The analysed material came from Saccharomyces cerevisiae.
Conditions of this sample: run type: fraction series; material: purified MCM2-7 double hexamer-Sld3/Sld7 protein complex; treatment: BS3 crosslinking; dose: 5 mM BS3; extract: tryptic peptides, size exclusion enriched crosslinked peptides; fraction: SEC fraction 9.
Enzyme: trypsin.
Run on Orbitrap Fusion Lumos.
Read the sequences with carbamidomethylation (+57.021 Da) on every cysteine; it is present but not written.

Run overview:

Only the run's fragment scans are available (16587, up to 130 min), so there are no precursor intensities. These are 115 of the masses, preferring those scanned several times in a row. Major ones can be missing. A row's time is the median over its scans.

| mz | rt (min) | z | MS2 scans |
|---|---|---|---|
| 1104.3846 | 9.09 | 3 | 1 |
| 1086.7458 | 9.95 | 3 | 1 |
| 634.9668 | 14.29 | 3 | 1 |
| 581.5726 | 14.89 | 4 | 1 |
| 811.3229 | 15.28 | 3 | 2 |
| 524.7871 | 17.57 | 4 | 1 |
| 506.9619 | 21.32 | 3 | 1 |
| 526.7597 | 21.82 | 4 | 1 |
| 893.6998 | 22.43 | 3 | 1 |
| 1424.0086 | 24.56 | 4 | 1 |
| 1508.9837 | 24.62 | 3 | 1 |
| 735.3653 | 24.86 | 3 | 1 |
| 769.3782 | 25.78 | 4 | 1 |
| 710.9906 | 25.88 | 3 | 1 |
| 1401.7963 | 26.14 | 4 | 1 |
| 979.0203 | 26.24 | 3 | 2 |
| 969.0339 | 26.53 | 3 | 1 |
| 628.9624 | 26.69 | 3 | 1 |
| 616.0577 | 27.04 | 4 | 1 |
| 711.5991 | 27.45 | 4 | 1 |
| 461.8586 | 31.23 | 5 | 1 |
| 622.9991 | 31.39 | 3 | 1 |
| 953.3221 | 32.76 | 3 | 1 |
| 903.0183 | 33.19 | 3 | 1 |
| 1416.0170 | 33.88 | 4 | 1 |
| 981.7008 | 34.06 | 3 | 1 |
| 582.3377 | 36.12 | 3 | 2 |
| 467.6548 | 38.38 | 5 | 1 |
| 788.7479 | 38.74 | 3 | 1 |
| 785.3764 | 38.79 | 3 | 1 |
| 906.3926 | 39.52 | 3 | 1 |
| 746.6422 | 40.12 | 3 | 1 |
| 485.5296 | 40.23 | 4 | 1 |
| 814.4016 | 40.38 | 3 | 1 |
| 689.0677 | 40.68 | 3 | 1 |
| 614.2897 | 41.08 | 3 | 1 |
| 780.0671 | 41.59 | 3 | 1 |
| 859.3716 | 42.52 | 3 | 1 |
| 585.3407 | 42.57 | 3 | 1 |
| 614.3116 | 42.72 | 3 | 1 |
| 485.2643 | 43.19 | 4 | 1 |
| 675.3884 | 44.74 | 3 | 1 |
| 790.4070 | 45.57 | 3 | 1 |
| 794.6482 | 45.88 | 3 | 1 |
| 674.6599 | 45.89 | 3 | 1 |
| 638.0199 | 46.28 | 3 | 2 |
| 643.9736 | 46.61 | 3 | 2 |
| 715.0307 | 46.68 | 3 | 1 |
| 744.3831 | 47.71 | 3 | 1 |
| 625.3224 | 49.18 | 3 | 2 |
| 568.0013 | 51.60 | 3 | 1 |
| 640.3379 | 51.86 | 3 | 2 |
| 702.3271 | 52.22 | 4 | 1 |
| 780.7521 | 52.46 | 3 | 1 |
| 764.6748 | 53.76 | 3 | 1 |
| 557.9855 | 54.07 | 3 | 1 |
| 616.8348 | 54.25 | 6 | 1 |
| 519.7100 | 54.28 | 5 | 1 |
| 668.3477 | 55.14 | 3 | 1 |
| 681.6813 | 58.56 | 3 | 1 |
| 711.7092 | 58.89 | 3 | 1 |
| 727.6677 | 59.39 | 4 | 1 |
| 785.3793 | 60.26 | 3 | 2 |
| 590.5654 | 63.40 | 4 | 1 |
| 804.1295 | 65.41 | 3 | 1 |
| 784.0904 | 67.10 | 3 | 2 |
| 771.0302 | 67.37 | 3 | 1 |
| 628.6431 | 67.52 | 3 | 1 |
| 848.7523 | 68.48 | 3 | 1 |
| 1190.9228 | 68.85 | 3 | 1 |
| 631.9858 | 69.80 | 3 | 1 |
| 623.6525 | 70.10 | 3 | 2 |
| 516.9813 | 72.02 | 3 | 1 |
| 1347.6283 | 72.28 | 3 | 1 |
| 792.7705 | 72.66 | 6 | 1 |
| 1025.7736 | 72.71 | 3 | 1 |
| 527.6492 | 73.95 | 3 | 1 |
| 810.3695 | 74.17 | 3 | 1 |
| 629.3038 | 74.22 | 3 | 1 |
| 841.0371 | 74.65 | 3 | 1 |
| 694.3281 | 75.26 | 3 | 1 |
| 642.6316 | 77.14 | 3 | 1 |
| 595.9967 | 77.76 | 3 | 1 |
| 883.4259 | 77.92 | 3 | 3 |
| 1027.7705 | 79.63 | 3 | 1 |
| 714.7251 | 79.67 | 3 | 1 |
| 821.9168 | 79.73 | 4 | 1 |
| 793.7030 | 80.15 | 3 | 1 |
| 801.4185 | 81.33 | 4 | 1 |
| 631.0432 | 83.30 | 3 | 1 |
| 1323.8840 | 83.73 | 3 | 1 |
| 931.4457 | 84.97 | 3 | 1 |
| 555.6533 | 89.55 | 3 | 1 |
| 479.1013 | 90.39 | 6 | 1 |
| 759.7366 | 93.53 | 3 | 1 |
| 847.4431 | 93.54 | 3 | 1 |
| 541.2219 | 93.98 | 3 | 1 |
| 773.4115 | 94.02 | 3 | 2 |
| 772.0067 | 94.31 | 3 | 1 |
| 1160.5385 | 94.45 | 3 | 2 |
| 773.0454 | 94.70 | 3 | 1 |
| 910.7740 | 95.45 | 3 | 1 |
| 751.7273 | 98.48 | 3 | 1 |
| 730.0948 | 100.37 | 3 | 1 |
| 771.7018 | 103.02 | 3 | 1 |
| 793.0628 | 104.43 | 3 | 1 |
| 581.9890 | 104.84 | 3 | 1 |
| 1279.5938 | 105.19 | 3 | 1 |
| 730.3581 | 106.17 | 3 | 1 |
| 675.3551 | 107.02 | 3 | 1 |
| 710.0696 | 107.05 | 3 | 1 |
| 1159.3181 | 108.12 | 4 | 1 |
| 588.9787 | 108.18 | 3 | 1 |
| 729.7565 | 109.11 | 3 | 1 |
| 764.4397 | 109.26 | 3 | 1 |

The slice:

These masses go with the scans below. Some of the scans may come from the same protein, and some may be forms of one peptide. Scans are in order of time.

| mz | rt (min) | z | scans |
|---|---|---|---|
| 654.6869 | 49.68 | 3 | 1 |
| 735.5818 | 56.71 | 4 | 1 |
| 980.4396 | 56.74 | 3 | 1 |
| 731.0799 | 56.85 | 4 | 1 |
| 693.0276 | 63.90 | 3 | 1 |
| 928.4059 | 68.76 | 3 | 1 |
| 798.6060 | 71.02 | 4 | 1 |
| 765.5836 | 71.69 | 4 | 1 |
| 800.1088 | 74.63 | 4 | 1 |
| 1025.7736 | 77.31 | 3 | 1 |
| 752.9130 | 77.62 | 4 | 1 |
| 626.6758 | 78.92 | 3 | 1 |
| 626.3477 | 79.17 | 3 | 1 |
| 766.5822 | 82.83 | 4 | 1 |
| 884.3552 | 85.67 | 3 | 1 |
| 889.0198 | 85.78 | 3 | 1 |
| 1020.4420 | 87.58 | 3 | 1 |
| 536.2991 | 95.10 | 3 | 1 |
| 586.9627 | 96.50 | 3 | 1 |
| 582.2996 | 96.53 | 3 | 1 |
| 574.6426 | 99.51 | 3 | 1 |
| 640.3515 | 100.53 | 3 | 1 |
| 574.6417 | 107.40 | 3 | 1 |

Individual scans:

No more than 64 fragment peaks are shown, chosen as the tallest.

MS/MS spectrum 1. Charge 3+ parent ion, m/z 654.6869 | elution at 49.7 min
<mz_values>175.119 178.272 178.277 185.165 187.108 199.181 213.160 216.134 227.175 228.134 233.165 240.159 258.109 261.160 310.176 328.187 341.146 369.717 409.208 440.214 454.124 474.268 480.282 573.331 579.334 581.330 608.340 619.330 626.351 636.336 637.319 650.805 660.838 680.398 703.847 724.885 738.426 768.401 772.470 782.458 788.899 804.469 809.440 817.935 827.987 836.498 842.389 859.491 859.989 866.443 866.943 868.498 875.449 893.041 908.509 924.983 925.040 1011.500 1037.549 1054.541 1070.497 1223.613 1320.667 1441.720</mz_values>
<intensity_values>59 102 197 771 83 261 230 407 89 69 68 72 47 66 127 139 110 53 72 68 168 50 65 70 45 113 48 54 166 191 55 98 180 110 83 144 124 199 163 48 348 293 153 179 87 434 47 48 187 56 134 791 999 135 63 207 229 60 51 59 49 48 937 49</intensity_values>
Labelled peaks:
ion	m/z
a2	185.165
internal-VS	187.108
b2	213.160
internal-SK	216.134
y2	310.176
b3	328.187
y4	480.282
y5	581.330
y12^2	660.838
y6	680.398
y13^2	724.885
y14^2	768.401
y7	809.440
y15^2	817.935
y16-H2O^2	866.443
y16-NH3^2	866.943
y16^2	875.449
y8	908.509
y17^2	924.983
y9	1037.549
b10	1054.541
y11	1223.613
y12	1320.667
ID: LVDVSKPGEEVEVTGIYK
Reliability: high
From: DNA replication licensing factor MCM2 (MCM2, P29469)

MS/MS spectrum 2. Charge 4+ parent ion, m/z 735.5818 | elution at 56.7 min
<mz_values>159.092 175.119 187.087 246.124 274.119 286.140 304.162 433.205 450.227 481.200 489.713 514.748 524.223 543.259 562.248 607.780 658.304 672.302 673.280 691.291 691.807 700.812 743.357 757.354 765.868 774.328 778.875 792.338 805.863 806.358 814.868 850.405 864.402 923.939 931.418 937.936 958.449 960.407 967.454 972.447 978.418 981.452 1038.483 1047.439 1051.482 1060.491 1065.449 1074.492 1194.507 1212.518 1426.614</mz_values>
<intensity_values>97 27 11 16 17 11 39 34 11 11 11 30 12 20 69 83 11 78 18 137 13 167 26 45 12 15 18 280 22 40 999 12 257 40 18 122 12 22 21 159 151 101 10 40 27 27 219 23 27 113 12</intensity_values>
Labelled peaks:
ion	m/z
imm(W)	159.092
y1	175.119
internal-SW-CO	246.124
internal-SW	274.119
internal-GLD	286.140
y2	304.162
y3	433.205
b8^2	450.227
y7-NH3^2	481.200
y7^2	489.713
b9^2	514.748
y8-H2O^2	524.223
b10^2	543.259
y4	562.248
b11^2	607.780
b12^2	672.302
y5-H2O	673.280
y5	691.291
b13-H2O^2	691.807
b13^2	700.812
b14^2	757.354
y6-H2O	774.328
y6	792.338
b15-H2O^2	805.863
b15-NH3^2	806.358
b15^2	814.868
b16^2	864.402
b17^2	937.936
y7-H2O	960.407
b18-H2O^2	972.447
y7	978.418
b18^2	981.452
y8-H2O	1047.439
y8	1065.449
b19^2	1074.492
y9-H2O	1194.507
y9	1212.518
y11	1426.614
ID: RREGNTANEGEEGLDVFSWTEEEER
Reliability: high
From: DNA replication licensing factor MCM2 (MCM2, P29469)

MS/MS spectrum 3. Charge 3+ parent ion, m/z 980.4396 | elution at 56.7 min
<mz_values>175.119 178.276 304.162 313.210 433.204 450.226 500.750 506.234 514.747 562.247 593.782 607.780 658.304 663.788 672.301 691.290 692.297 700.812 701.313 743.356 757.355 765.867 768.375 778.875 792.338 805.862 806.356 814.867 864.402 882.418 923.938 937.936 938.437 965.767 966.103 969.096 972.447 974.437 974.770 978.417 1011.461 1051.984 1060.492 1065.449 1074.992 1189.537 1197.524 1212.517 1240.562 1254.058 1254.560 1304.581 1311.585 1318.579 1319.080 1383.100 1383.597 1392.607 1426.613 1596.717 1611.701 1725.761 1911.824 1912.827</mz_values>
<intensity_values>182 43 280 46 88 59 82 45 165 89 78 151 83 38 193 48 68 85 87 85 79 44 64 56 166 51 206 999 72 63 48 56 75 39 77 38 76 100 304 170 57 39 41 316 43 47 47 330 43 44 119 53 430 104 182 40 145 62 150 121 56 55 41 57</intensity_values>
The same neutral mass as scan 2, in a different charge state and at about the same time. Recurring here: that scan's y3, y4, y5, y6, y7, y8, y9 and y11.
Labelled peaks:
ion	m/z
y1	175.119
y2	304.162
b2	313.210
y3	433.204
b8^2	450.226
b9-NH3^2	506.234
b9^2	514.747
y4	562.247
b11^2	607.780
b12-NH3^2	663.788
b12^2	672.301
y5	691.290
b13-NH3^2	692.297
b13^2	700.812
b13^2 13C	701.313
b14^2	757.355
b7-NH3	768.375
y6	792.338
b15-H2O^2	805.862
b15-NH3^2	806.356
b15^2	814.867
b16^2	864.402
b8-NH3	882.418
b17^2	937.936
b17^2 13C	938.437
b18-H2O^2	972.447
p-H2O^3	974.437
p-NH3^3	974.770
y7	978.417
b9-NH3	1011.461
y8	1065.449
b21^2	1189.537
b11-NH3	1197.524
y9	1212.517
b22^2	1254.058
b22^2 13C	1254.560
y10	1311.585
b23^2	1318.579
b23^2 13C	1319.080
b24^2	1383.100
b13-NH3	1383.597
y11	1426.613
y13	1596.717
b15-NH3	1611.701
y14	1725.761
y16	1911.824
y16 13C	1912.827
ID: RREGNTANEGEEGLDVFSWTEEEER
Reliability: high
From: DNA replication licensing factor MCM2 (MCM2, P29469)

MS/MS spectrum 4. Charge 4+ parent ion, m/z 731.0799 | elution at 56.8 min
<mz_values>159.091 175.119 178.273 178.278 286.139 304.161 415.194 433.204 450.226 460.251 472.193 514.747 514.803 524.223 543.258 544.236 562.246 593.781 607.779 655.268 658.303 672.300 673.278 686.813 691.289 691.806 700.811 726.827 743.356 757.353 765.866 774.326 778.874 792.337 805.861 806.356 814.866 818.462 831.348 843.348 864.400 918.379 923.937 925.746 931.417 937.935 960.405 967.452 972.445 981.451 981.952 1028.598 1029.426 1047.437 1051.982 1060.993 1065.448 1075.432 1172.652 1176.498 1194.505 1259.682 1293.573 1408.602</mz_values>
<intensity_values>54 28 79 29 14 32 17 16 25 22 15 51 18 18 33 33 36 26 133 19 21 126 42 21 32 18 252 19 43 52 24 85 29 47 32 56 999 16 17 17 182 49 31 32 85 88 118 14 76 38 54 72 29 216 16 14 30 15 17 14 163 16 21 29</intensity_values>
Labelled peaks: none
ID: unknown

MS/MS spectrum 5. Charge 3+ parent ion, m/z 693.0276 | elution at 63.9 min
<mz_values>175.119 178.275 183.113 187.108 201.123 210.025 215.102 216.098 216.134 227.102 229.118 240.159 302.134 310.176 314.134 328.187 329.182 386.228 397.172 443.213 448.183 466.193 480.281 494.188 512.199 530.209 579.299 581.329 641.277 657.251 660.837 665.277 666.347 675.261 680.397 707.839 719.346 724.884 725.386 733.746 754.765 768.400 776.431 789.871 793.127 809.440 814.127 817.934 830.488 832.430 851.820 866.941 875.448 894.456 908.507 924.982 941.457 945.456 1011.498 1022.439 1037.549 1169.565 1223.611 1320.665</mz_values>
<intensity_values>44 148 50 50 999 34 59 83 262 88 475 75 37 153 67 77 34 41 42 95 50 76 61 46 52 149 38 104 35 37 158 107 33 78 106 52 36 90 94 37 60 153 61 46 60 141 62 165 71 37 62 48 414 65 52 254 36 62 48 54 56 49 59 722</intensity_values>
Against scan 1, the neutral mass is about 115.02 Da heavier. Shared peaks include that scan's y11, y12, y12^2, y13^2, y14^2, y15^2, y16^2 and y17^2. Moved by the same mass: that scan's b2 to 328.187 (b3 here), b3 to 443.213 (b4 here), b10 to 1169.565 (b11 here).
Labelled peaks:
ion	m/z
internal-VS	187.108
a2	201.123
internal-VD	215.102
internal-SK	216.134
b2	229.118
internal-DVS	302.134
y2	310.176
b3	328.187
b4	443.213
y4	480.281
y5	581.329
internal-PGEEVE	641.277
y12^2	660.837
y6	680.397
y13^2	724.884
y13^2 13C	725.386
y14^2	768.400
y7	809.440
y15^2	817.934
y16-NH3^2	866.941
y16^2	875.448
b9-NH3	894.456
y8	908.507
y17^2	924.982
y9	1037.549
b11	1169.565
y11	1223.611
y12	1320.665
ID: DLVDVSKPGEEVEVTGIYK
Reliability: high
From: DNA replication licensing factor MCM2 (MCM2, P29469)

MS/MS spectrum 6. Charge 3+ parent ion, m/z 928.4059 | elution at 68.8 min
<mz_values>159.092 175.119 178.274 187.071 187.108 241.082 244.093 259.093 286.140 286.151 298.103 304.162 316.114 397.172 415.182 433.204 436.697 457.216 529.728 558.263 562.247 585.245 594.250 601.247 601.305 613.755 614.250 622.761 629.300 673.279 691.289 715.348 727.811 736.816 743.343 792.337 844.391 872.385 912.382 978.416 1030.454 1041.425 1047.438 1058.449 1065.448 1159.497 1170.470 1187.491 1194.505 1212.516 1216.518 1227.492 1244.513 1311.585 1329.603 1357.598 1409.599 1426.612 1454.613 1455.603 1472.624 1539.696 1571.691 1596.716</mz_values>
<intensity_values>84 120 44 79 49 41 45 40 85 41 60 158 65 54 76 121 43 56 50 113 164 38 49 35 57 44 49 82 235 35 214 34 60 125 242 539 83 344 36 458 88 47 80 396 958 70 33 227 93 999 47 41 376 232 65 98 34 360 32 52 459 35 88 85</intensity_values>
Relative to scan 3, the neutral mass is about 156.10 Da lighter. Shared peaks include that scan's y5, y6, y7, y8, y9, y10, y11 and y13. Moved by the same mass, divided by the ion's charge: that scan's b9^2 to 436.697 (b8^2 here), b11^2 to 529.728 (b10^2 here), b12^2 to 594.250 (b11^2 here), b13^2 to 622.761 (b12^2 here), b15^2 to 736.816 (b14^2 here).
Labelled peaks:
ion	m/z
imm(W)	159.092
y1	175.119
internal-EG	187.071
internal-EE-H2O	241.082
internal-NE	244.093
internal-EE	259.093
internal-GLD	286.140
b2	286.151
internal-EGE-H2O	298.103
y2	304.162
internal-EGE	316.114
internal-EGLD	415.182
y3	433.204
b8^2	436.697
b4	457.216
b10^2	529.728
b5	558.263
y4	562.247
b11-H2O^2	585.245
b11^2	594.250
a6	601.305
b12-H2O^2	613.755
b12-NH3^2	614.250
b12^2	622.761
b6	629.300
y5-H2O	673.279
y5	691.289
a7	715.348
b14-H2O^2	727.811
b14^2	736.816
b7	743.343
y6	792.337
a8	844.391
b8	872.385
b9-NH3	912.382
y7	978.416
a10	1030.454
b10-NH3	1041.425
y8-H2O	1047.438
b10	1058.449
y8	1065.448
a11	1159.497
b11-NH3	1170.470
b11	1187.491
y9-H2O	1194.505
y9	1212.516
a12	1216.518
b12-NH3	1227.492
b12	1244.513
y10	1311.585
a13	1329.603
b13	1357.598
y11	1426.612
b14-H2O	1454.613
b14-NH3	1455.603
b14	1472.624
y12	1539.696
b15	1571.691
y13	1596.716
ID: REGNTANEGEEGLDVFSWTEEEER
Reliability: high
From: DNA replication licensing factor MCM2 (MCM2, P29469)

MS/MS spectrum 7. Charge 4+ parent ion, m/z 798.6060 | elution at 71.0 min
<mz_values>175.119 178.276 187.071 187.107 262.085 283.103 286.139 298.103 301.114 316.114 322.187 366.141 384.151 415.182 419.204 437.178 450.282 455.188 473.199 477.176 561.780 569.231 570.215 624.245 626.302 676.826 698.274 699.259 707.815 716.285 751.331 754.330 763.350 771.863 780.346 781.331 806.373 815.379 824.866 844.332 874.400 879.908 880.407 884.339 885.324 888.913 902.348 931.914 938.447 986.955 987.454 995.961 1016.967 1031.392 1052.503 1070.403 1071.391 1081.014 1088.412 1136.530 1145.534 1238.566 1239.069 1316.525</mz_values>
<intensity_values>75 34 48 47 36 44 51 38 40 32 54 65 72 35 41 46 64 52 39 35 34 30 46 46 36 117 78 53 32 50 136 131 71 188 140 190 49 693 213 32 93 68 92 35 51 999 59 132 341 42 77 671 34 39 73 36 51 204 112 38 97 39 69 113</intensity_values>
Labelled peaks:
ion	m/z
b2	187.071
b3-H2O	283.103
internal-GLD	286.139
internal-EGE-H2O	298.103
b3	301.114
internal-EGE	316.114
b4-H2O	384.151
internal-EGLD	415.182
y3	450.282
b5-H2O	455.188
b5	473.199
y8^2	561.780
b6-H2O	569.231
b6-NH3	570.215
y9^2	626.302
y10^2	676.826
b7-H2O	698.274
b7-NH3	699.259
b7	716.285
y11-NH3^2	763.350
y11^2	771.863
y12-H2O^2	806.373
y12^2	815.379
y13-H2O^2	879.908
y13-NH3^2	880.407
b9-H2O	884.339
b9-NH3	885.324
y13^2	888.913
b9	902.348
y14^2	938.447
y15-H2O^2	986.955
y15-NH3^2	987.454
y15^2	995.961
b10	1031.392
y16^2	1052.503
b11-H2O	1070.403
b11-NH3	1071.391
y17^2	1081.014
b11	1088.412
y18-H2O^2	1136.530
y18^2	1145.534
y20^2	1238.566
y20^2 13C	1239.069
b13	1316.525
ID: EGNTANEGEEGLDVFSW(+3.99)TEEEEREFRK
Reliability: fairly high
From: DNA replication licensing factor MCM2 (MCM2, P29469)

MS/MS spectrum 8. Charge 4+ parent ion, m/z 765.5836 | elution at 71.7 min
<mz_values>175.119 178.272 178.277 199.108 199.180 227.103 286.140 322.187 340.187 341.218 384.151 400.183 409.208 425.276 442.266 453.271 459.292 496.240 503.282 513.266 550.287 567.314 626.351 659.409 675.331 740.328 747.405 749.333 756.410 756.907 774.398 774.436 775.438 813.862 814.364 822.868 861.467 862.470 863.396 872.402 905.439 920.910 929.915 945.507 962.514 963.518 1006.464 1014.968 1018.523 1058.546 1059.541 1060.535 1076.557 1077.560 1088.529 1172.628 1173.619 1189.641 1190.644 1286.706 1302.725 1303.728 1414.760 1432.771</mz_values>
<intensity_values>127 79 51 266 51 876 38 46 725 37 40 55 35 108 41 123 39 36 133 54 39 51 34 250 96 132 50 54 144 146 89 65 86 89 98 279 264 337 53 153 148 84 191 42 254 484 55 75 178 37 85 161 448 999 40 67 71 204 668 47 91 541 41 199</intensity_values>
Against scan 7, this peptide measures about 132.09 Da lighter. Moved by the same mass, divided by the ion's charge: scan 7's y12^2 to 749.333 (y11^2 here), y13^2 to 822.868 (y12^2 here), y14^2 to 872.402 (y13^2 here), y15^2 to 929.915 (y14^2 here), y17^2 to 1014.968 (y16^2 here).
Labelled peaks:
ion	m/z
y1	175.119
y2	322.187
b4-H2O	384.151
y11-H2O^2	740.328
y11^2	749.333
y12-H2O^2	813.862
y12-H2O^2 13C	814.364
y12^2	822.868
y13-H2O^2	863.396
y13^2	872.402
y14-H2O^2	920.910
y14^2	929.915
y16-NH3^2	1006.464
y16^2	1014.968
ID: EGNTANEGEEGLDVFSWTEEEEREFR
Reliability: fairly high
From: DNA replication licensing factor MCM2 (MCM2, P29469)

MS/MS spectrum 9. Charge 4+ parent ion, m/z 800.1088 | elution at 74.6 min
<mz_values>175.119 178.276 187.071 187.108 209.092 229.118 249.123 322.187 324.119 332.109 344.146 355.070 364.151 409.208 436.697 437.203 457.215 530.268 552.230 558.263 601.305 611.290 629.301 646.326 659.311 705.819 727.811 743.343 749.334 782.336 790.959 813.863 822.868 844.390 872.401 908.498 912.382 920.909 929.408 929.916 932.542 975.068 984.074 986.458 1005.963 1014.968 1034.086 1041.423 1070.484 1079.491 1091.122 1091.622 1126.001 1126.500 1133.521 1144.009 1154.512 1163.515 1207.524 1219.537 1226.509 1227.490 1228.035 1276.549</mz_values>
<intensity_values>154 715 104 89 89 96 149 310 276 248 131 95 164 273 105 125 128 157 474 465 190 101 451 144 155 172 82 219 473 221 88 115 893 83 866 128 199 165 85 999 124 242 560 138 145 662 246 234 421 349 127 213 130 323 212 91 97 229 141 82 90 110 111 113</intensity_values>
Compared with scan 8, the neutral mass is about 138.10 Da heavier. The peaks in common include scan 8's y1, y2, y11^2, y12^2, y14^2 and y16^2.
Labelled peaks:
ion	m/z
y1	175.119
internal-EG	187.071
internal-LD	229.118
y2	322.187
b8^2	436.697
b4	457.215
a5	530.268
b5	558.263
a6	601.305
b6-H2O	611.290
b6	629.301
y10^2	705.819
b14^2	727.811
b7	743.343
y11^2	749.334
y12-H2O^2	813.863
y12^2	822.868
b9-NH3	912.382
y14-H2O^2	920.909
b9	929.408
y14^2	929.916
y15^2	986.458
y16-H2O^2	1005.963
y16^2	1014.968
b10-NH3	1041.423
y17^2	1070.484
y18-H2O^2	1126.001
y18-NH3^2	1126.500
y19-H2O^2	1154.512
y19^2	1163.515
y9-NH3	1207.524
b12	1226.509
y20^2	1228.035
y21-NH3^2	1276.549
ID: REGNTANEGEE(-18.01)GLDVFSWTEEEEREFR
Reliability: medium
Lower-ranked matches: REGNTANEGE(-18.01)EGLDVFSWTEEEEREFR [very low]
The peaks do not settle the modification site.
From: DNA replication licensing factor MCM2 (MCM2, P29469)

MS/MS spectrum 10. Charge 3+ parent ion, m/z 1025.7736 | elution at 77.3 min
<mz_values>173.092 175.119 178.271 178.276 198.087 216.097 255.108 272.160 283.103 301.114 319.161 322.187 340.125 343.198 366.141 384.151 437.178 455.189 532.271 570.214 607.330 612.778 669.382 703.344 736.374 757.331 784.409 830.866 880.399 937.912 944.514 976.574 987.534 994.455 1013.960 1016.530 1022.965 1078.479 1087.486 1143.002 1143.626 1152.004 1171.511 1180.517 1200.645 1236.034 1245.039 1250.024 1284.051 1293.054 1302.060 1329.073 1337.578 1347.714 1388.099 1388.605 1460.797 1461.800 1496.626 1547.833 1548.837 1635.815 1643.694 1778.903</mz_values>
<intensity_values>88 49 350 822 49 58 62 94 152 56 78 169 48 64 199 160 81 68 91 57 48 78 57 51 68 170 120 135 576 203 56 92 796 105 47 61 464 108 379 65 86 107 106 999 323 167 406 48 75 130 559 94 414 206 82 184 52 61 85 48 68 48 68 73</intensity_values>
Compared with scan 8, this peptide measures about 15.99 Da heavier. The peaks in common include that scan's y1 and y2. Moved by the same mass, divided by the ion's charge: scan 8's y11^2 to 757.331, y12^2 to 830.866, y13^2 to 880.399, y14^2 to 937.912, y16^2 to 1022.965.
Labelled peaks:
ion	m/z
internal-TA	173.092
y1	175.119
internal-NT-H2O	198.087
internal-NT	216.097
b3-H2O	283.103
b3	301.114
y2	322.187
b4-H2O	384.151
b5-H2O	455.189
b6-NH3	570.214
y4	607.330
y9^2	612.778
y5	736.374
y11^2	757.331
y12^2	830.866
y13^2	880.399
y14^2	937.912
y7	994.455
y16-H2O^2	1013.960
y16^2	1022.965
y17-H2O^2	1078.479
y17^2	1087.486
y18-H2O^2	1143.002
y18^2	1152.004
y19-H2O^2	1171.511
y19^2	1180.517
y20-H2O^2	1236.034
y20^2	1245.039
y21-H2O^2	1293.054
y21^2	1302.060
y22-NH3^2	1329.073
y22^2	1337.578
y23^2	1388.099
y23^2 13C	1388.605
y11-NH3	1496.626
y12-NH3	1643.694
ID: EGNTANEGEEGLDVFSW(+15.99)TEEEEREFR
Reliability: medium
From: DNA replication licensing factor MCM2 (MCM2, P29469), if the peptide is right

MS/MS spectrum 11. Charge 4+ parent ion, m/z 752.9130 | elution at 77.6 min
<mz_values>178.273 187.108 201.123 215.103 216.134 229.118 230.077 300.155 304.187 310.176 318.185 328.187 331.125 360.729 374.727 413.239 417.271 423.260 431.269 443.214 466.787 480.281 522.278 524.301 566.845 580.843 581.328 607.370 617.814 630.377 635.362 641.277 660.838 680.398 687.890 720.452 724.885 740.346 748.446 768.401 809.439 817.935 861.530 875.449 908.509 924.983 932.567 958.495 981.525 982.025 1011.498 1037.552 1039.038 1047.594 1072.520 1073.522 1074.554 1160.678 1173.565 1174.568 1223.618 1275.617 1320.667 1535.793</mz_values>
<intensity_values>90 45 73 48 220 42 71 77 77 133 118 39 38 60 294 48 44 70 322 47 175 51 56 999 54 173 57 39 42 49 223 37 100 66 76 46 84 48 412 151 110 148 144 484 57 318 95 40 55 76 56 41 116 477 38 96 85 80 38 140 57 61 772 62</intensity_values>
Compared with scan 5, this peptide measures about 931.56 Da heavier. Shared peaks include scan 5's y11, y12, y12^2, y13^2, y14^2, y15^2, y16^2 and y17^2. Moved by the same mass: that scan's b2 to 1160.678 (b10 here).
Labelled peaks:
ion	m/z
internal-VS	187.108
internal-VT	201.123
internal-VD	215.103
internal-SK	216.134
internal-EV	229.118
internal-LAD	300.155
y2	310.176
b5^2	318.185
internal-DLV	328.187
b6^2	374.727
internal-LLAD	413.239
y3	423.260
b7^2	431.269
internal-DLVD	443.214
b8^2	466.787
y4	480.281
b4	522.278
b9^2	524.301
b10^2	580.843
y5	581.328
a5	607.370
b11^2	630.377
b5	635.362
internal-PGEEVE	641.277
y12^2	660.838
y6	680.398
b12^2	687.890
a6	720.452
y13^2	724.885
b6	748.446
y14^2	768.401
y7	809.439
y15^2	817.935
b7	861.530
y16^2	875.449
y8	908.509
y17^2	924.983
b8	932.567
y18^2	981.525
y18^2 13C	982.025
y9	1037.552
y19^2	1039.038
b9	1047.594
y20^2	1074.554
b10	1160.678
y11	1223.618
y12	1320.667
y14	1535.793
ID: HREVILLADLVDVSKPGEEVEVTGIYK
Reliability: high
From: DNA replication licensing factor MCM2 (MCM2, P29469)

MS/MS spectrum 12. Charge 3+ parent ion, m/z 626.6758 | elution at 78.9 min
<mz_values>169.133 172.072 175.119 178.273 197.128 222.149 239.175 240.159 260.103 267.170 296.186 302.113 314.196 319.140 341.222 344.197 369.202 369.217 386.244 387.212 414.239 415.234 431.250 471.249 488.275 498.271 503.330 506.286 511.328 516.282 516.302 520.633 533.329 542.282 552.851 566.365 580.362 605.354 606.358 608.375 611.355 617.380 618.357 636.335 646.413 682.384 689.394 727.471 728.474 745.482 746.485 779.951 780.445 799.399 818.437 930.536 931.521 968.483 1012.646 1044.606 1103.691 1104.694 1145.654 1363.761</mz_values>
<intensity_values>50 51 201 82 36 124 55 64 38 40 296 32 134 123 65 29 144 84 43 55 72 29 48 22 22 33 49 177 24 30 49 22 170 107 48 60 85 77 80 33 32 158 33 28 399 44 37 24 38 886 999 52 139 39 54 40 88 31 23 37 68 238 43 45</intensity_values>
Labelled peaks:
ion	m/z
b2	172.072
y1	175.119
b3-NH3	302.113
b3	319.140
y4	503.330
y14^3	520.633
y5	618.357
y12^2	682.384
y6	689.394
y14^2	780.445
y7	818.437
y8	931.521
y9	1044.606
y10	1145.654
y12	1363.761
ID: NGFPVFATIIEAN(+0.98)SIKR
Reliability: fairly high
From: DNA replication licensing factor MCM2 (MCM2, P29469)

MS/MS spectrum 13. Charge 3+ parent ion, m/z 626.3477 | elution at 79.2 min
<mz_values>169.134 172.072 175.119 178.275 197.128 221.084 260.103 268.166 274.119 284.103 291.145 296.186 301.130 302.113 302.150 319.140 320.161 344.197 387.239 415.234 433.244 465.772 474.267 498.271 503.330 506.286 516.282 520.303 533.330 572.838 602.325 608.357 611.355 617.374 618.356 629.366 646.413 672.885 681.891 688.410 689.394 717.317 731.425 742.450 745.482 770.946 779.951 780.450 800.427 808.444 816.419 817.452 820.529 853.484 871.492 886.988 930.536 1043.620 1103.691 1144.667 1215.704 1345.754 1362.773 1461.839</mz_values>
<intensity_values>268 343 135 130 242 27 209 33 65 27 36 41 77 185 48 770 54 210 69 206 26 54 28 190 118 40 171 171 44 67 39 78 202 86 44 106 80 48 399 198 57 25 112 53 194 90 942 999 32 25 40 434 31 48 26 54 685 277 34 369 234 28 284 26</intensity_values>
Relative to scan 12, the neutral mass is about 0.98 Da lighter. Shared peaks include that scan's b2, b3, y1 and y4. Moved by the same mass: scan 12's y5 to 617.374, y6 to 688.410, y7 to 817.452, y8 to 930.536, y9 to 1043.620.
Labelled peaks:
ion	m/z
internal-PV-CO	169.134
b2	172.072
y1	175.119
internal-PV	197.128
a3	291.145
b3-H2O	301.130
b3-NH3	302.113
internal-GFP	302.150
b3	319.140
internal-FAT	320.161
internal-FPV	344.197
internal-PVFA	415.234
internal-FATI	433.244
y8^2	465.772
y4	503.330
internal-PVFAT	516.282
y14^3	520.303
y10^2	572.838
y11^2	608.357
y5	617.374
internal-PVFATI	629.366
y12-H2O^2	672.885
y12^2	681.891
y6	688.410
y13^2	731.425
y14-H2O^2	770.946
y14^2	779.951
y14^2 13C	780.450
y7-NH3	800.427
y7	817.452
y15^2	853.484
y8	930.536
y9	1043.620
y10	1144.667
y11	1215.704
y12-NH3	1345.754
y12	1362.773
y13	1461.839
ID: NGFPVFATIIEANSIKR
Reliability: high
From: DNA replication licensing factor MCM2 (MCM2, P29469)

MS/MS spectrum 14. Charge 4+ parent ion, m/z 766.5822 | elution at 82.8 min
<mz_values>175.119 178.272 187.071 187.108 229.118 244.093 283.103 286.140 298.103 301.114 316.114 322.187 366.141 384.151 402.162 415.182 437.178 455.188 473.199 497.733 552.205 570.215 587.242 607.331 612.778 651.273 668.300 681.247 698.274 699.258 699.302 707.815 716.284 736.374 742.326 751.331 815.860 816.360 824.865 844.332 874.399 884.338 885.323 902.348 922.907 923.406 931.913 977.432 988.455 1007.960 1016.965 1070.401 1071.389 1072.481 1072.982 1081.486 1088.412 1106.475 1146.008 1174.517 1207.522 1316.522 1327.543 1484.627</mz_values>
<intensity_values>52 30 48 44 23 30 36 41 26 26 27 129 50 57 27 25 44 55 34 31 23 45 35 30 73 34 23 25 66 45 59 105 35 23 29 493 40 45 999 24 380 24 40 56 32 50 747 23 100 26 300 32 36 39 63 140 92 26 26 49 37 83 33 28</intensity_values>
Compared with scan 8, the neutral mass is about 3.99 Da heavier. Shared peaks include scan 8's y1 and y2. Moved by the same mass, divided by the ion's charge: scan 8's y11^2 to 751.331, y12^2 to 824.865, y13^2 to 874.399, y14^2 to 931.913, y16^2 to 1016.965.
Labelled peaks:
ion	m/z
y1	175.119
b2	187.071
internal-LD	229.118
internal-NE	244.093
b3-H2O	283.103
internal-GLD	286.140
internal-EGE-H2O	298.103
b3	301.114
internal-EGE	316.114
y2	322.187
b4-H2O	384.151
b4	402.162
internal-EGLD	415.182
b5-H2O	455.188
b5	473.199
y7^2	497.733
b6-NH3	570.215
b6	587.242
y4	607.331
y9^2	612.778
b7-H2O	698.274
b7-NH3	699.258
y10-NH3^2	699.302
y10^2	707.815
b7	716.284
y5	736.374
y11-H2O^2	742.326
y11^2	751.331
y12-H2O^2	815.860
y12-H2O^2 13C	816.360
y12^2	824.865
y13^2	874.399
b9-H2O	884.338
b9-NH3	885.323
b9	902.348
y14-H2O^2	922.907
y14-NH3^2	923.406
y14^2	931.913
y7-NH3	977.432
y15^2	988.455
y16-H2O^2	1007.960
y16^2	1016.965
b11-H2O	1070.401
b11-NH3	1071.389
y17-H2O^2	1072.481
y17-NH3^2	1072.982
y17^2	1081.486
b11	1088.412
y8-NH3	1106.475
y18^2	1146.008
y19^2	1174.517
y9-NH3	1207.522
b13	1316.522
y11-NH3	1484.627
ID: EGNTANEGEEGLDVFSW(+3.99)TEEEEREFR
Reliability: fairly high
From: DNA replication licensing factor MCM2 (MCM2, P29469)

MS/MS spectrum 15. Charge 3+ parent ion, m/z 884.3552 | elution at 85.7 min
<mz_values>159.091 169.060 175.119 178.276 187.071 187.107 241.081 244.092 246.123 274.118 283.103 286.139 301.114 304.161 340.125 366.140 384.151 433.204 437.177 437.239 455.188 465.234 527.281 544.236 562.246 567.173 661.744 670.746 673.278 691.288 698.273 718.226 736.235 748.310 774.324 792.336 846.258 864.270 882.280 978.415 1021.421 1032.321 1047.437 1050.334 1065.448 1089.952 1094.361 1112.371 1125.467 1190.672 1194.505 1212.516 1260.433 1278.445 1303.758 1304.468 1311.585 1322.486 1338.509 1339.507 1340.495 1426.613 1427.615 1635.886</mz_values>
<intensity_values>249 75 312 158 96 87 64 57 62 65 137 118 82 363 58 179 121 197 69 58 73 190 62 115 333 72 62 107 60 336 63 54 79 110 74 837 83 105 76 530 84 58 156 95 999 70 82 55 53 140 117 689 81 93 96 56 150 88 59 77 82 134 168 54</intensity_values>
Compared with scan 6, the neutral mass is about 132.15 Da lighter. Shared peaks include scan 6's y4, y5, y6, y7, y8, y9, y10 and y11. Shifted by that mass: scan 6's b12 to 1112.371 (b11 here).
Labelled peaks:
ion	m/z
imm(W)	159.091
b2-H2O	169.060
y1	175.119
b2	187.071
internal-NE	244.092
internal-SW-CO	246.123
internal-SW	274.118
b3-H2O	283.103
internal-GLD	286.139
b3	301.114
y2	304.161
b4-H2O	384.151
y3	433.204
b5-H2O	455.188
y4-H2O	544.236
y4	562.246
y5-H2O	673.278
y5	691.288
b7-H2O	698.273
y6-H2O	774.324
y6	792.336
y7	978.415
y8-H2O	1047.437
y8	1065.448
b11-H2O	1094.361
b11	1112.371
y9-H2O	1194.505
y9	1212.516
y10	1311.585
y11	1426.613
y11 13C	1427.615
ID: EGNTANEGEEGLDVFSWTEEEER with an aluminium ion in place of three protons (+23.958 Da) (unlocalised)
Reliability: fairly high
From: DNA replication licensing factor MCM2 (MCM2, P29469)

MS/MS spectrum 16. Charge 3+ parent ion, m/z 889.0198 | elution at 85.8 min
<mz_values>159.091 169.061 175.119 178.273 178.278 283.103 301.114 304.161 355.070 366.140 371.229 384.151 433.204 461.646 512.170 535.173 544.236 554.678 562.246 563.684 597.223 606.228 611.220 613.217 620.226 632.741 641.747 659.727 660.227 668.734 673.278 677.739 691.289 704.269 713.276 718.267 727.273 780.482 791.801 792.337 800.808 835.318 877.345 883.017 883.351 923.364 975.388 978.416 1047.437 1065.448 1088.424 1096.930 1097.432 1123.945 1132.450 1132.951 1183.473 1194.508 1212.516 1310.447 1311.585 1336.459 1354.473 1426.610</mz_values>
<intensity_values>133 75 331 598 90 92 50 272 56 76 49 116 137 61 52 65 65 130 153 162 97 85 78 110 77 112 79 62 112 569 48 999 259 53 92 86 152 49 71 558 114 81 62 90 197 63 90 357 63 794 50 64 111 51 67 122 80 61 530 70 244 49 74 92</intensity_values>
Against scan 15, the neutral mass is about 13.99 Da heavier. The peaks in common include scan 15's y4, y5, y6, y7, y8, y9, y10 and y11.
Labelled peaks:
ion	m/z
imm(W)	159.091
b2-H2O	169.061
y1	175.119
b3-H2O	283.103
b3	301.114
y2	304.161
b4-H2O	384.151
y3	433.204
y4-H2O	544.236
y4	562.246
y5-H2O	673.278
y5	691.289
y6	792.337
p-H2O^3	883.017
p-NH3^3	883.351
y16^2	975.388
y7	978.416
y8-H2O	1047.437
y8	1065.448
y18-NH3^2	1088.424
y18^2	1096.930
y18^2 13C	1097.432
y19-NH3^2	1123.945
y19^2	1132.450
y19^2 13C	1132.951
y9-H2O	1194.508
y9	1212.516
y10	1311.585
b13-H2O	1336.459
b13	1354.473
y11	1426.610
ID: EGNTANEGEEGLDVFSWTEEEER and a calcium ion in place of two protons (+37.947 Da), position not fixed by the fragments
Reliability: fairly high
From: DNA replication licensing factor MCM2 (MCM2, P29469)

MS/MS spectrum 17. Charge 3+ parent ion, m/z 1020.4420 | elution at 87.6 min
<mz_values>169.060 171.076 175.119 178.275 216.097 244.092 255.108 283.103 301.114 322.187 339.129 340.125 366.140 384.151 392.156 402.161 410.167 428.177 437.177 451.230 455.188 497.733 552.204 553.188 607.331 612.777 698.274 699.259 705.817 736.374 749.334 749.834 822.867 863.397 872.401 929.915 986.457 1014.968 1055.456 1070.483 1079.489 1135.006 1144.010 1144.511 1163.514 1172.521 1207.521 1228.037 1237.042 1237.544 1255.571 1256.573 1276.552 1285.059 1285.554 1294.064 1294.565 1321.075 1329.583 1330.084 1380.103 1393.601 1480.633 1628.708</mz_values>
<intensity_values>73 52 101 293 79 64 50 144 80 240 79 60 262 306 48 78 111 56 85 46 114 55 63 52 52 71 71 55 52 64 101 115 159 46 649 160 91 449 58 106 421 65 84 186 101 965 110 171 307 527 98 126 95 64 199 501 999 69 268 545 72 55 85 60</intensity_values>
Same neutral mass as scan 8, at another charge, but 16 min later. Recurring here: scan 8's y1, y2, y11^2, y12^2, y13^2, y14^2 and y16^2.
Labelled peaks:
ion	m/z
b2-H2O	169.060
y1	175.119
internal-NT	216.097
internal-NE	244.092
b3-H2O	283.103
b3	301.114
y2	322.187
b4-H2O	384.151
b4	402.161
y3	451.230
b5-H2O	455.188
y7^2	497.733
y4	607.331
y9^2	612.777
b7-H2O	698.274
b7-NH3	699.259
y10^2	705.817
y5	736.374
y11^2	749.334
y11^2 13C	749.834
y12^2	822.867
y13-H2O^2	863.397
y13^2	872.401
y14^2	929.915
y15^2	986.457
y16^2	1014.968
y17-H2O^2	1070.483
y17^2	1079.489
y18-H2O^2	1135.006
y18^2	1144.010
y18^2 13C	1144.511
y19-H2O^2	1163.514
y19^2	1172.521
y9-NH3	1207.521
y20-H2O^2	1228.037
y20^2	1237.042
y20^2 13C	1237.544
y21-H2O^2	1285.059
y21-NH3^2	1285.554
y21^2	1294.064
y21^2 13C	1294.565
y22-NH3^2	1321.075
y22^2	1329.583
y22^2 13C	1330.084
y23^2	1380.103
y10-NH3	1393.601
y11-NH3	1480.633
ID: EGNTANEGEEGLDVFSWTEEEEREFR
Reliability: high
From: DNA replication licensing factor MCM2 (MCM2, P29469)

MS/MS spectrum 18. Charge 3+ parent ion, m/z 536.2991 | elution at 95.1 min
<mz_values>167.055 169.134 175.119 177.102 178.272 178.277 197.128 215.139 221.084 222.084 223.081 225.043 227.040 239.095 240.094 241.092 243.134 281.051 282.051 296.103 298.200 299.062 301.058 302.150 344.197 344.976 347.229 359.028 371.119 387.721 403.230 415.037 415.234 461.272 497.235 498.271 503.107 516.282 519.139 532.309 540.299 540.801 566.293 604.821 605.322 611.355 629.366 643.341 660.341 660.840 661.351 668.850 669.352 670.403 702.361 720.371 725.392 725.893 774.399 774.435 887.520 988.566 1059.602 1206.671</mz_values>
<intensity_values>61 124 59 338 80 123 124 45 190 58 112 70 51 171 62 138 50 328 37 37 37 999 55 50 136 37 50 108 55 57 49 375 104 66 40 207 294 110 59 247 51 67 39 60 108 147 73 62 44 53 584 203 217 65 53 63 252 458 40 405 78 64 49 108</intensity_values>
Labelled peaks:
ion	m/z
a2	177.102
b3	302.150
internal-FPV	344.197
y3	347.229
y7^2	387.721
internal-PVFA	415.234
y4	461.272
internal-PVFAT	516.282
y5	532.309
internal-PVFATI	629.366
y6-H2O	643.341
y6	661.351
b7-H2O	702.361
b7	720.371
y7	774.435
y8	887.520
y9	988.566
y10	1059.602
y11	1206.671
ID: GFPVFATIIEANSIK
Reliability: high
From: DNA replication licensing factor MCM2 (MCM2, P29469)

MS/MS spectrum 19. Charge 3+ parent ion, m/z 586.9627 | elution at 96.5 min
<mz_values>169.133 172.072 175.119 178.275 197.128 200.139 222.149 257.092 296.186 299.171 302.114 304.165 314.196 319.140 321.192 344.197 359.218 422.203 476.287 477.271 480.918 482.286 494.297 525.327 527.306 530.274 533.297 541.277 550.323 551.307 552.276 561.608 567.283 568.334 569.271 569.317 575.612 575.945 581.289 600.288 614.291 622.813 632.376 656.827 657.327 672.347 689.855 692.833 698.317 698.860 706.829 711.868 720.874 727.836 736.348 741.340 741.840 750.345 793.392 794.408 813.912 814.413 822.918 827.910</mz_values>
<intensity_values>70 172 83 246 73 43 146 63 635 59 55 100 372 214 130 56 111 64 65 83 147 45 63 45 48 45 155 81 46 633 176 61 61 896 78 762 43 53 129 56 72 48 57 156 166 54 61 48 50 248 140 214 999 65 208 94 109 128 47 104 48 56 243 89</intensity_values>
Labelled peaks:
ion	m/z
b2	172.072
b3-NH3	302.114
b3	319.140
internal-FPV	344.197
y13^3	480.918
p-NH3^3	581.289
y11^2	622.813
y12^2	672.347
y13-H2O^2	711.868
y13^2	720.874
y14^2	794.408
y15-H2O^2	813.912
y15-NH3^2	814.413
y15^2	822.918
ID: NGFPVFATIIEANSIK + a calcium ion in place of two protons (+37.947 Da) (site open)
Reliability: low
From: DNA replication licensing factor MCM2 (MCM2, P29469), if the peptide is right

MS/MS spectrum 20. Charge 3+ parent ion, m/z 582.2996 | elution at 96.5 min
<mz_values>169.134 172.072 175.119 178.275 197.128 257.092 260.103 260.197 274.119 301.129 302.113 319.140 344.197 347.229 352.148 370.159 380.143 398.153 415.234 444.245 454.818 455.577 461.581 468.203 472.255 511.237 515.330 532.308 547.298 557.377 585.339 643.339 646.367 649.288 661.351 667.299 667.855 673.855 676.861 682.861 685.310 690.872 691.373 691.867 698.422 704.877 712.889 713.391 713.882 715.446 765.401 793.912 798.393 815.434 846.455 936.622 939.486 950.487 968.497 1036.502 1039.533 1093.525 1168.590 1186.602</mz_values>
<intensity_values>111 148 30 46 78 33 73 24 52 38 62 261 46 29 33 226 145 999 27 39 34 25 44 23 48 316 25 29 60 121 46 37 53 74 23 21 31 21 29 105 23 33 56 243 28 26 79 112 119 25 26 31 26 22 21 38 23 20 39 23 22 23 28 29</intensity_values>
Labelled peaks:
ion	m/z
b2	172.072
y2	260.197
b3-H2O	301.129
b3-NH3	302.113
b3	319.140
y3	347.229
y4-NH3	444.245
y5	532.308
y6-H2O	667.299
y6	685.310
y13-H2O^2	704.877
y13^2	713.882
y7	798.393
ID: NGFPVFATIIEANSIK plus an aluminium ion in place of three protons (+23.958 Da), site not determined
Reliability: low
From: DNA replication licensing factor MCM2 (MCM2, P29469), if the peptide is right

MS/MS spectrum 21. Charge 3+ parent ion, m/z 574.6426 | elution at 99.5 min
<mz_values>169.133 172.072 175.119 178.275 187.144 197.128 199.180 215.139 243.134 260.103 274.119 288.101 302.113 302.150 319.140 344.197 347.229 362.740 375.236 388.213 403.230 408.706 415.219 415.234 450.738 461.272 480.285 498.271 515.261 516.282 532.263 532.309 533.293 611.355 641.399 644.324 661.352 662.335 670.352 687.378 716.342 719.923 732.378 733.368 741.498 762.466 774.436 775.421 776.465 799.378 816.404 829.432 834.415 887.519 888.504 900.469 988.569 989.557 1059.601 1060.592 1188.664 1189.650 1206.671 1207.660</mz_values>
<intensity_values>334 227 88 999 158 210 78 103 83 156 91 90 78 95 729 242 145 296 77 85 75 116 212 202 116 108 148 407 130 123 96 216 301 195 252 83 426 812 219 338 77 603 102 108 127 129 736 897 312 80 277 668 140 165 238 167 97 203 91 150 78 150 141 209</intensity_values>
Against scan 12, this peptide measures about 156.10 Da lighter. The peaks in common include scan 12's b2 and b3. Moved by the same mass: scan 12's y4 to 347.229 (y3 here), y6 to 533.293 (y5 here), y8 to 775.421 (y7 here), y9 to 888.504 (y8 here), y10 to 989.557 (y9 here).
Labelled peaks:
ion	m/z
b2	172.072
b3-NH3	302.113
internal-GFP	302.150
b3	319.140
internal-FPV	344.197
y3	347.229
y7^2	388.213
internal-PVFA	415.234
b5	515.261
internal-PVFAT	516.282
y5	533.293
b6-H2O	644.324
b6	662.335
b7-NH3	716.342
b7	733.368
y7	775.421
b8-H2O	816.404
b8	834.415
y8	888.504
y9	989.557
b10	1060.592
y11-H2O	1189.650
y11	1207.660
ID: NGFPVFATIIEAN(+0.98)SIK
Reliability: low
From: DNA replication licensing factor MCM2 (MCM2, P29469), if the peptide is right

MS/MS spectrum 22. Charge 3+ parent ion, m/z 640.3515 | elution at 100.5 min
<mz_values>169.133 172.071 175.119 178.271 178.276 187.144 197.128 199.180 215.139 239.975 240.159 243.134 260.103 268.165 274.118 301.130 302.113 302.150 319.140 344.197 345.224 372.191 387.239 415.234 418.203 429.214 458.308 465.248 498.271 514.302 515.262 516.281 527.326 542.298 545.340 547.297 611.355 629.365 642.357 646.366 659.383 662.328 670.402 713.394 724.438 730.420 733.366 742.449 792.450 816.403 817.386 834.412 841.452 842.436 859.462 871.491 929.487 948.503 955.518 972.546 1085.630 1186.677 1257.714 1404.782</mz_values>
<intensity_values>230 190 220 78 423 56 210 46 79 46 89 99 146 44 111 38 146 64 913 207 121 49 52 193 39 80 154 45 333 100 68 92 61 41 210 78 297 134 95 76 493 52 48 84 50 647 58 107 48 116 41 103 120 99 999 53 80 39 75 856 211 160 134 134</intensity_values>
Compared with scan 13, the neutral mass is about 42.01 Da heavier. Shared peaks include that scan's b2, b3 and y1. Moved by the same mass: that scan's y4 to 545.340, y5 to 659.383, y6 to 730.420, y7 to 859.462, y8 to 972.546.
Labelled peaks:
ion	m/z
internal-PV-CO	169.133
b2	172.071
y1	175.119
internal-TI-CO	187.144
internal-PV	197.128
internal-TI	215.139
internal-IE	243.134
b3-H2O	301.130
b3-NH3	302.113
internal-GFP	302.150
b3	319.140
internal-FPV	344.197
y2	345.224
internal-PVFA	415.234
y3	458.308
b5	515.262
internal-PVFAT	516.281
y4-H2O	527.326
y4	545.340
y11^2	629.365
y5-NH3	642.357
y5	659.383
b6	662.328
y6-NH3	713.394
y6	730.420
b7	733.366
y14-NH3^2	792.450
b8-H2O	816.403
b8-NH3	817.386
b8	834.412
y7-H2O	841.452
y7-NH3	842.436
y7	859.462
b9-H2O	929.487
y8-NH3	955.518
y8	972.546
y9	1085.630
y10	1186.677
y11	1257.714
y12	1404.782
ID: NGFPVFATIIEANSIK(+42.01)R
Reliability: fairly high
From: DNA replication licensing factor MCM2 (MCM2, P29469)

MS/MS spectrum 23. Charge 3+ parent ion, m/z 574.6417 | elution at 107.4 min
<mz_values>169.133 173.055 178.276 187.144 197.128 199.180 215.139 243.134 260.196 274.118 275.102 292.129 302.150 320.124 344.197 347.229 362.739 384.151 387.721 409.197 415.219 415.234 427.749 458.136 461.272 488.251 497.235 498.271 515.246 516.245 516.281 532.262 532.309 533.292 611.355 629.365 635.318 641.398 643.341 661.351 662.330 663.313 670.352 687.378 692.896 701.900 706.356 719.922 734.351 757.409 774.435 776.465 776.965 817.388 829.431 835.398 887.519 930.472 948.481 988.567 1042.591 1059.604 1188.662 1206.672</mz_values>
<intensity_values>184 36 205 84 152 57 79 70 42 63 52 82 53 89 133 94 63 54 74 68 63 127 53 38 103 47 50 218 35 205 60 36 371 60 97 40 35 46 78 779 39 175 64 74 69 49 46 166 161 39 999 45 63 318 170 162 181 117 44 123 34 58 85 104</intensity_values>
Against scan 18, the neutral mass is about 115.03 Da heavier. The peaks in common include that scan's y5, y6, y7, y7^2, y8, y9, y10 and y11. Moved by the same mass: that scan's b7 to 835.398 (b8 here).
Labelled peaks:
ion	m/z
internal-PV-CO	169.133
b2	173.055
internal-TI-CO	187.144
internal-PV	197.128
internal-TI	215.139
internal-IE	243.134
y2	260.196
a3	292.129
internal-GFP	302.150
b3	320.124
internal-FPV	344.197
y3	347.229
y7^2	387.721
internal-PVFA	415.234
y4	461.272
a5	488.251
b5	516.245
internal-PVFAT	516.281
y5	532.309
internal-PVFATI	629.365
a6	635.318
y6-H2O	643.341
y6	661.351
b6	663.313
y13-H2O^2	692.896
y13^2	701.900
a7	706.356
b7	734.351
y7-NH3	757.409
y7	774.435
b8-H2O	817.388
b8	835.398
y8	887.519
b9-H2O	930.472
b9	948.481
y9	988.567
y10	1059.604
y11-H2O	1188.662
y11	1206.672
ID: N(+0.98)GFPVFATIIEANSIK
Reliability: high
From: DNA replication licensing factor MCM2 (MCM2, P29469)

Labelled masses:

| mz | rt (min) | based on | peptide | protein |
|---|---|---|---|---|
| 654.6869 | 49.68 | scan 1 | LVDVSKPGEEVEVTGIYK | MCM2 |
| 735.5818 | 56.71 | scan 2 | RREGNTANEGEEGLDVFSWTEEEER | MCM2 |
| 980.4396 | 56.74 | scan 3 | RREGNTANEGEEGLDVFSWTEEEER | MCM2 |
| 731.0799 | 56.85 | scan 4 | no label | - |
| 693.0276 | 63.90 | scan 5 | DLVDVSKPGEEVEVTGIYK | MCM2 |
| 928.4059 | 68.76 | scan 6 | REGNTANEGEEGLDVFSWTEEEER | MCM2 |
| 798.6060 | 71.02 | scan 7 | EGNTANEGEEGLDVFSW(+3.99)TEEEEREFRK | MCM2 |
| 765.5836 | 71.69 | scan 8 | EGNTANEGEEGLDVFSWTEEEEREFR | MCM2 |
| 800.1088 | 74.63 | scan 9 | REGNTANEGEE(-18.01)GLDVFSWTEEEEREFR (site uncertain) | MCM2 |
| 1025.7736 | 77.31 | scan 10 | EGNTANEGEEGLDVFSW(+15.99)TEEEEREFR (uncertain) | MCM2, if the peptide is right |
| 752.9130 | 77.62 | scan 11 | HREVILLADLVDVSKPGEEVEVTGIYK | MCM2 |
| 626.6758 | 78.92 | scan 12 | NGFPVFATIIEAN(+0.98)SIKR | MCM2 |
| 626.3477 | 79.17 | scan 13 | NGFPVFATIIEANSIKR | MCM2 |
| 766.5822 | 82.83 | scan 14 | EGNTANEGEEGLDVFSW(+3.99)TEEEEREFR | MCM2 |
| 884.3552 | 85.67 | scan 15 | EGNTANEGEEGLDVFSWTEEEER, carrying an aluminium ion in place of three protons (+23.958 Da) at an undetermined site | MCM2 |
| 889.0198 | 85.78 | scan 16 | EGNTANEGEEGLDVFSWTEEEER plus a calcium ion in place of two protons (+37.947 Da), site not determined | MCM2 |
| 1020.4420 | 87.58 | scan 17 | EGNTANEGEEGLDVFSWTEEEEREFR | MCM2 |
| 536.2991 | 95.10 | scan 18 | GFPVFATIIEANSIK | MCM2 |
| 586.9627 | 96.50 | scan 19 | NGFPVFATIIEANSIK and a calcium ion in place of two protons (+37.947 Da), position not fixed by the fragments (only a guess) | MCM2, if the peptide is right |
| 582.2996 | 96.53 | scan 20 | NGFPVFATIIEANSIK, carrying an aluminium ion in place of three protons (+23.958 Da) at an undetermined site (only a guess) | MCM2, if the peptide is right |
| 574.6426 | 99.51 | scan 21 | NGFPVFATIIEAN(+0.98)SIK (uncertain) | MCM2, if the peptide is right |
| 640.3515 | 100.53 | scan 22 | NGFPVFATIIEANSIK(+42.01)R | MCM2 |
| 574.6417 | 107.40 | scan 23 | N(+0.98)GFPVFATIIEANSIK | MCM2 |

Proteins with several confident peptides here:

- Scans 1, 2, 3, 5, 6, 7, 8, 9, 11, 12, 13, 14, 15, 16, 17, 18, 22 and 23: 12 peptides of DNA replication licensing factor MCM2 (MCM2, P29469). These scans cover residues 405-431 and 442-486 of its 868 residues. Scans 10, 19, 20 and 21 may belong here too.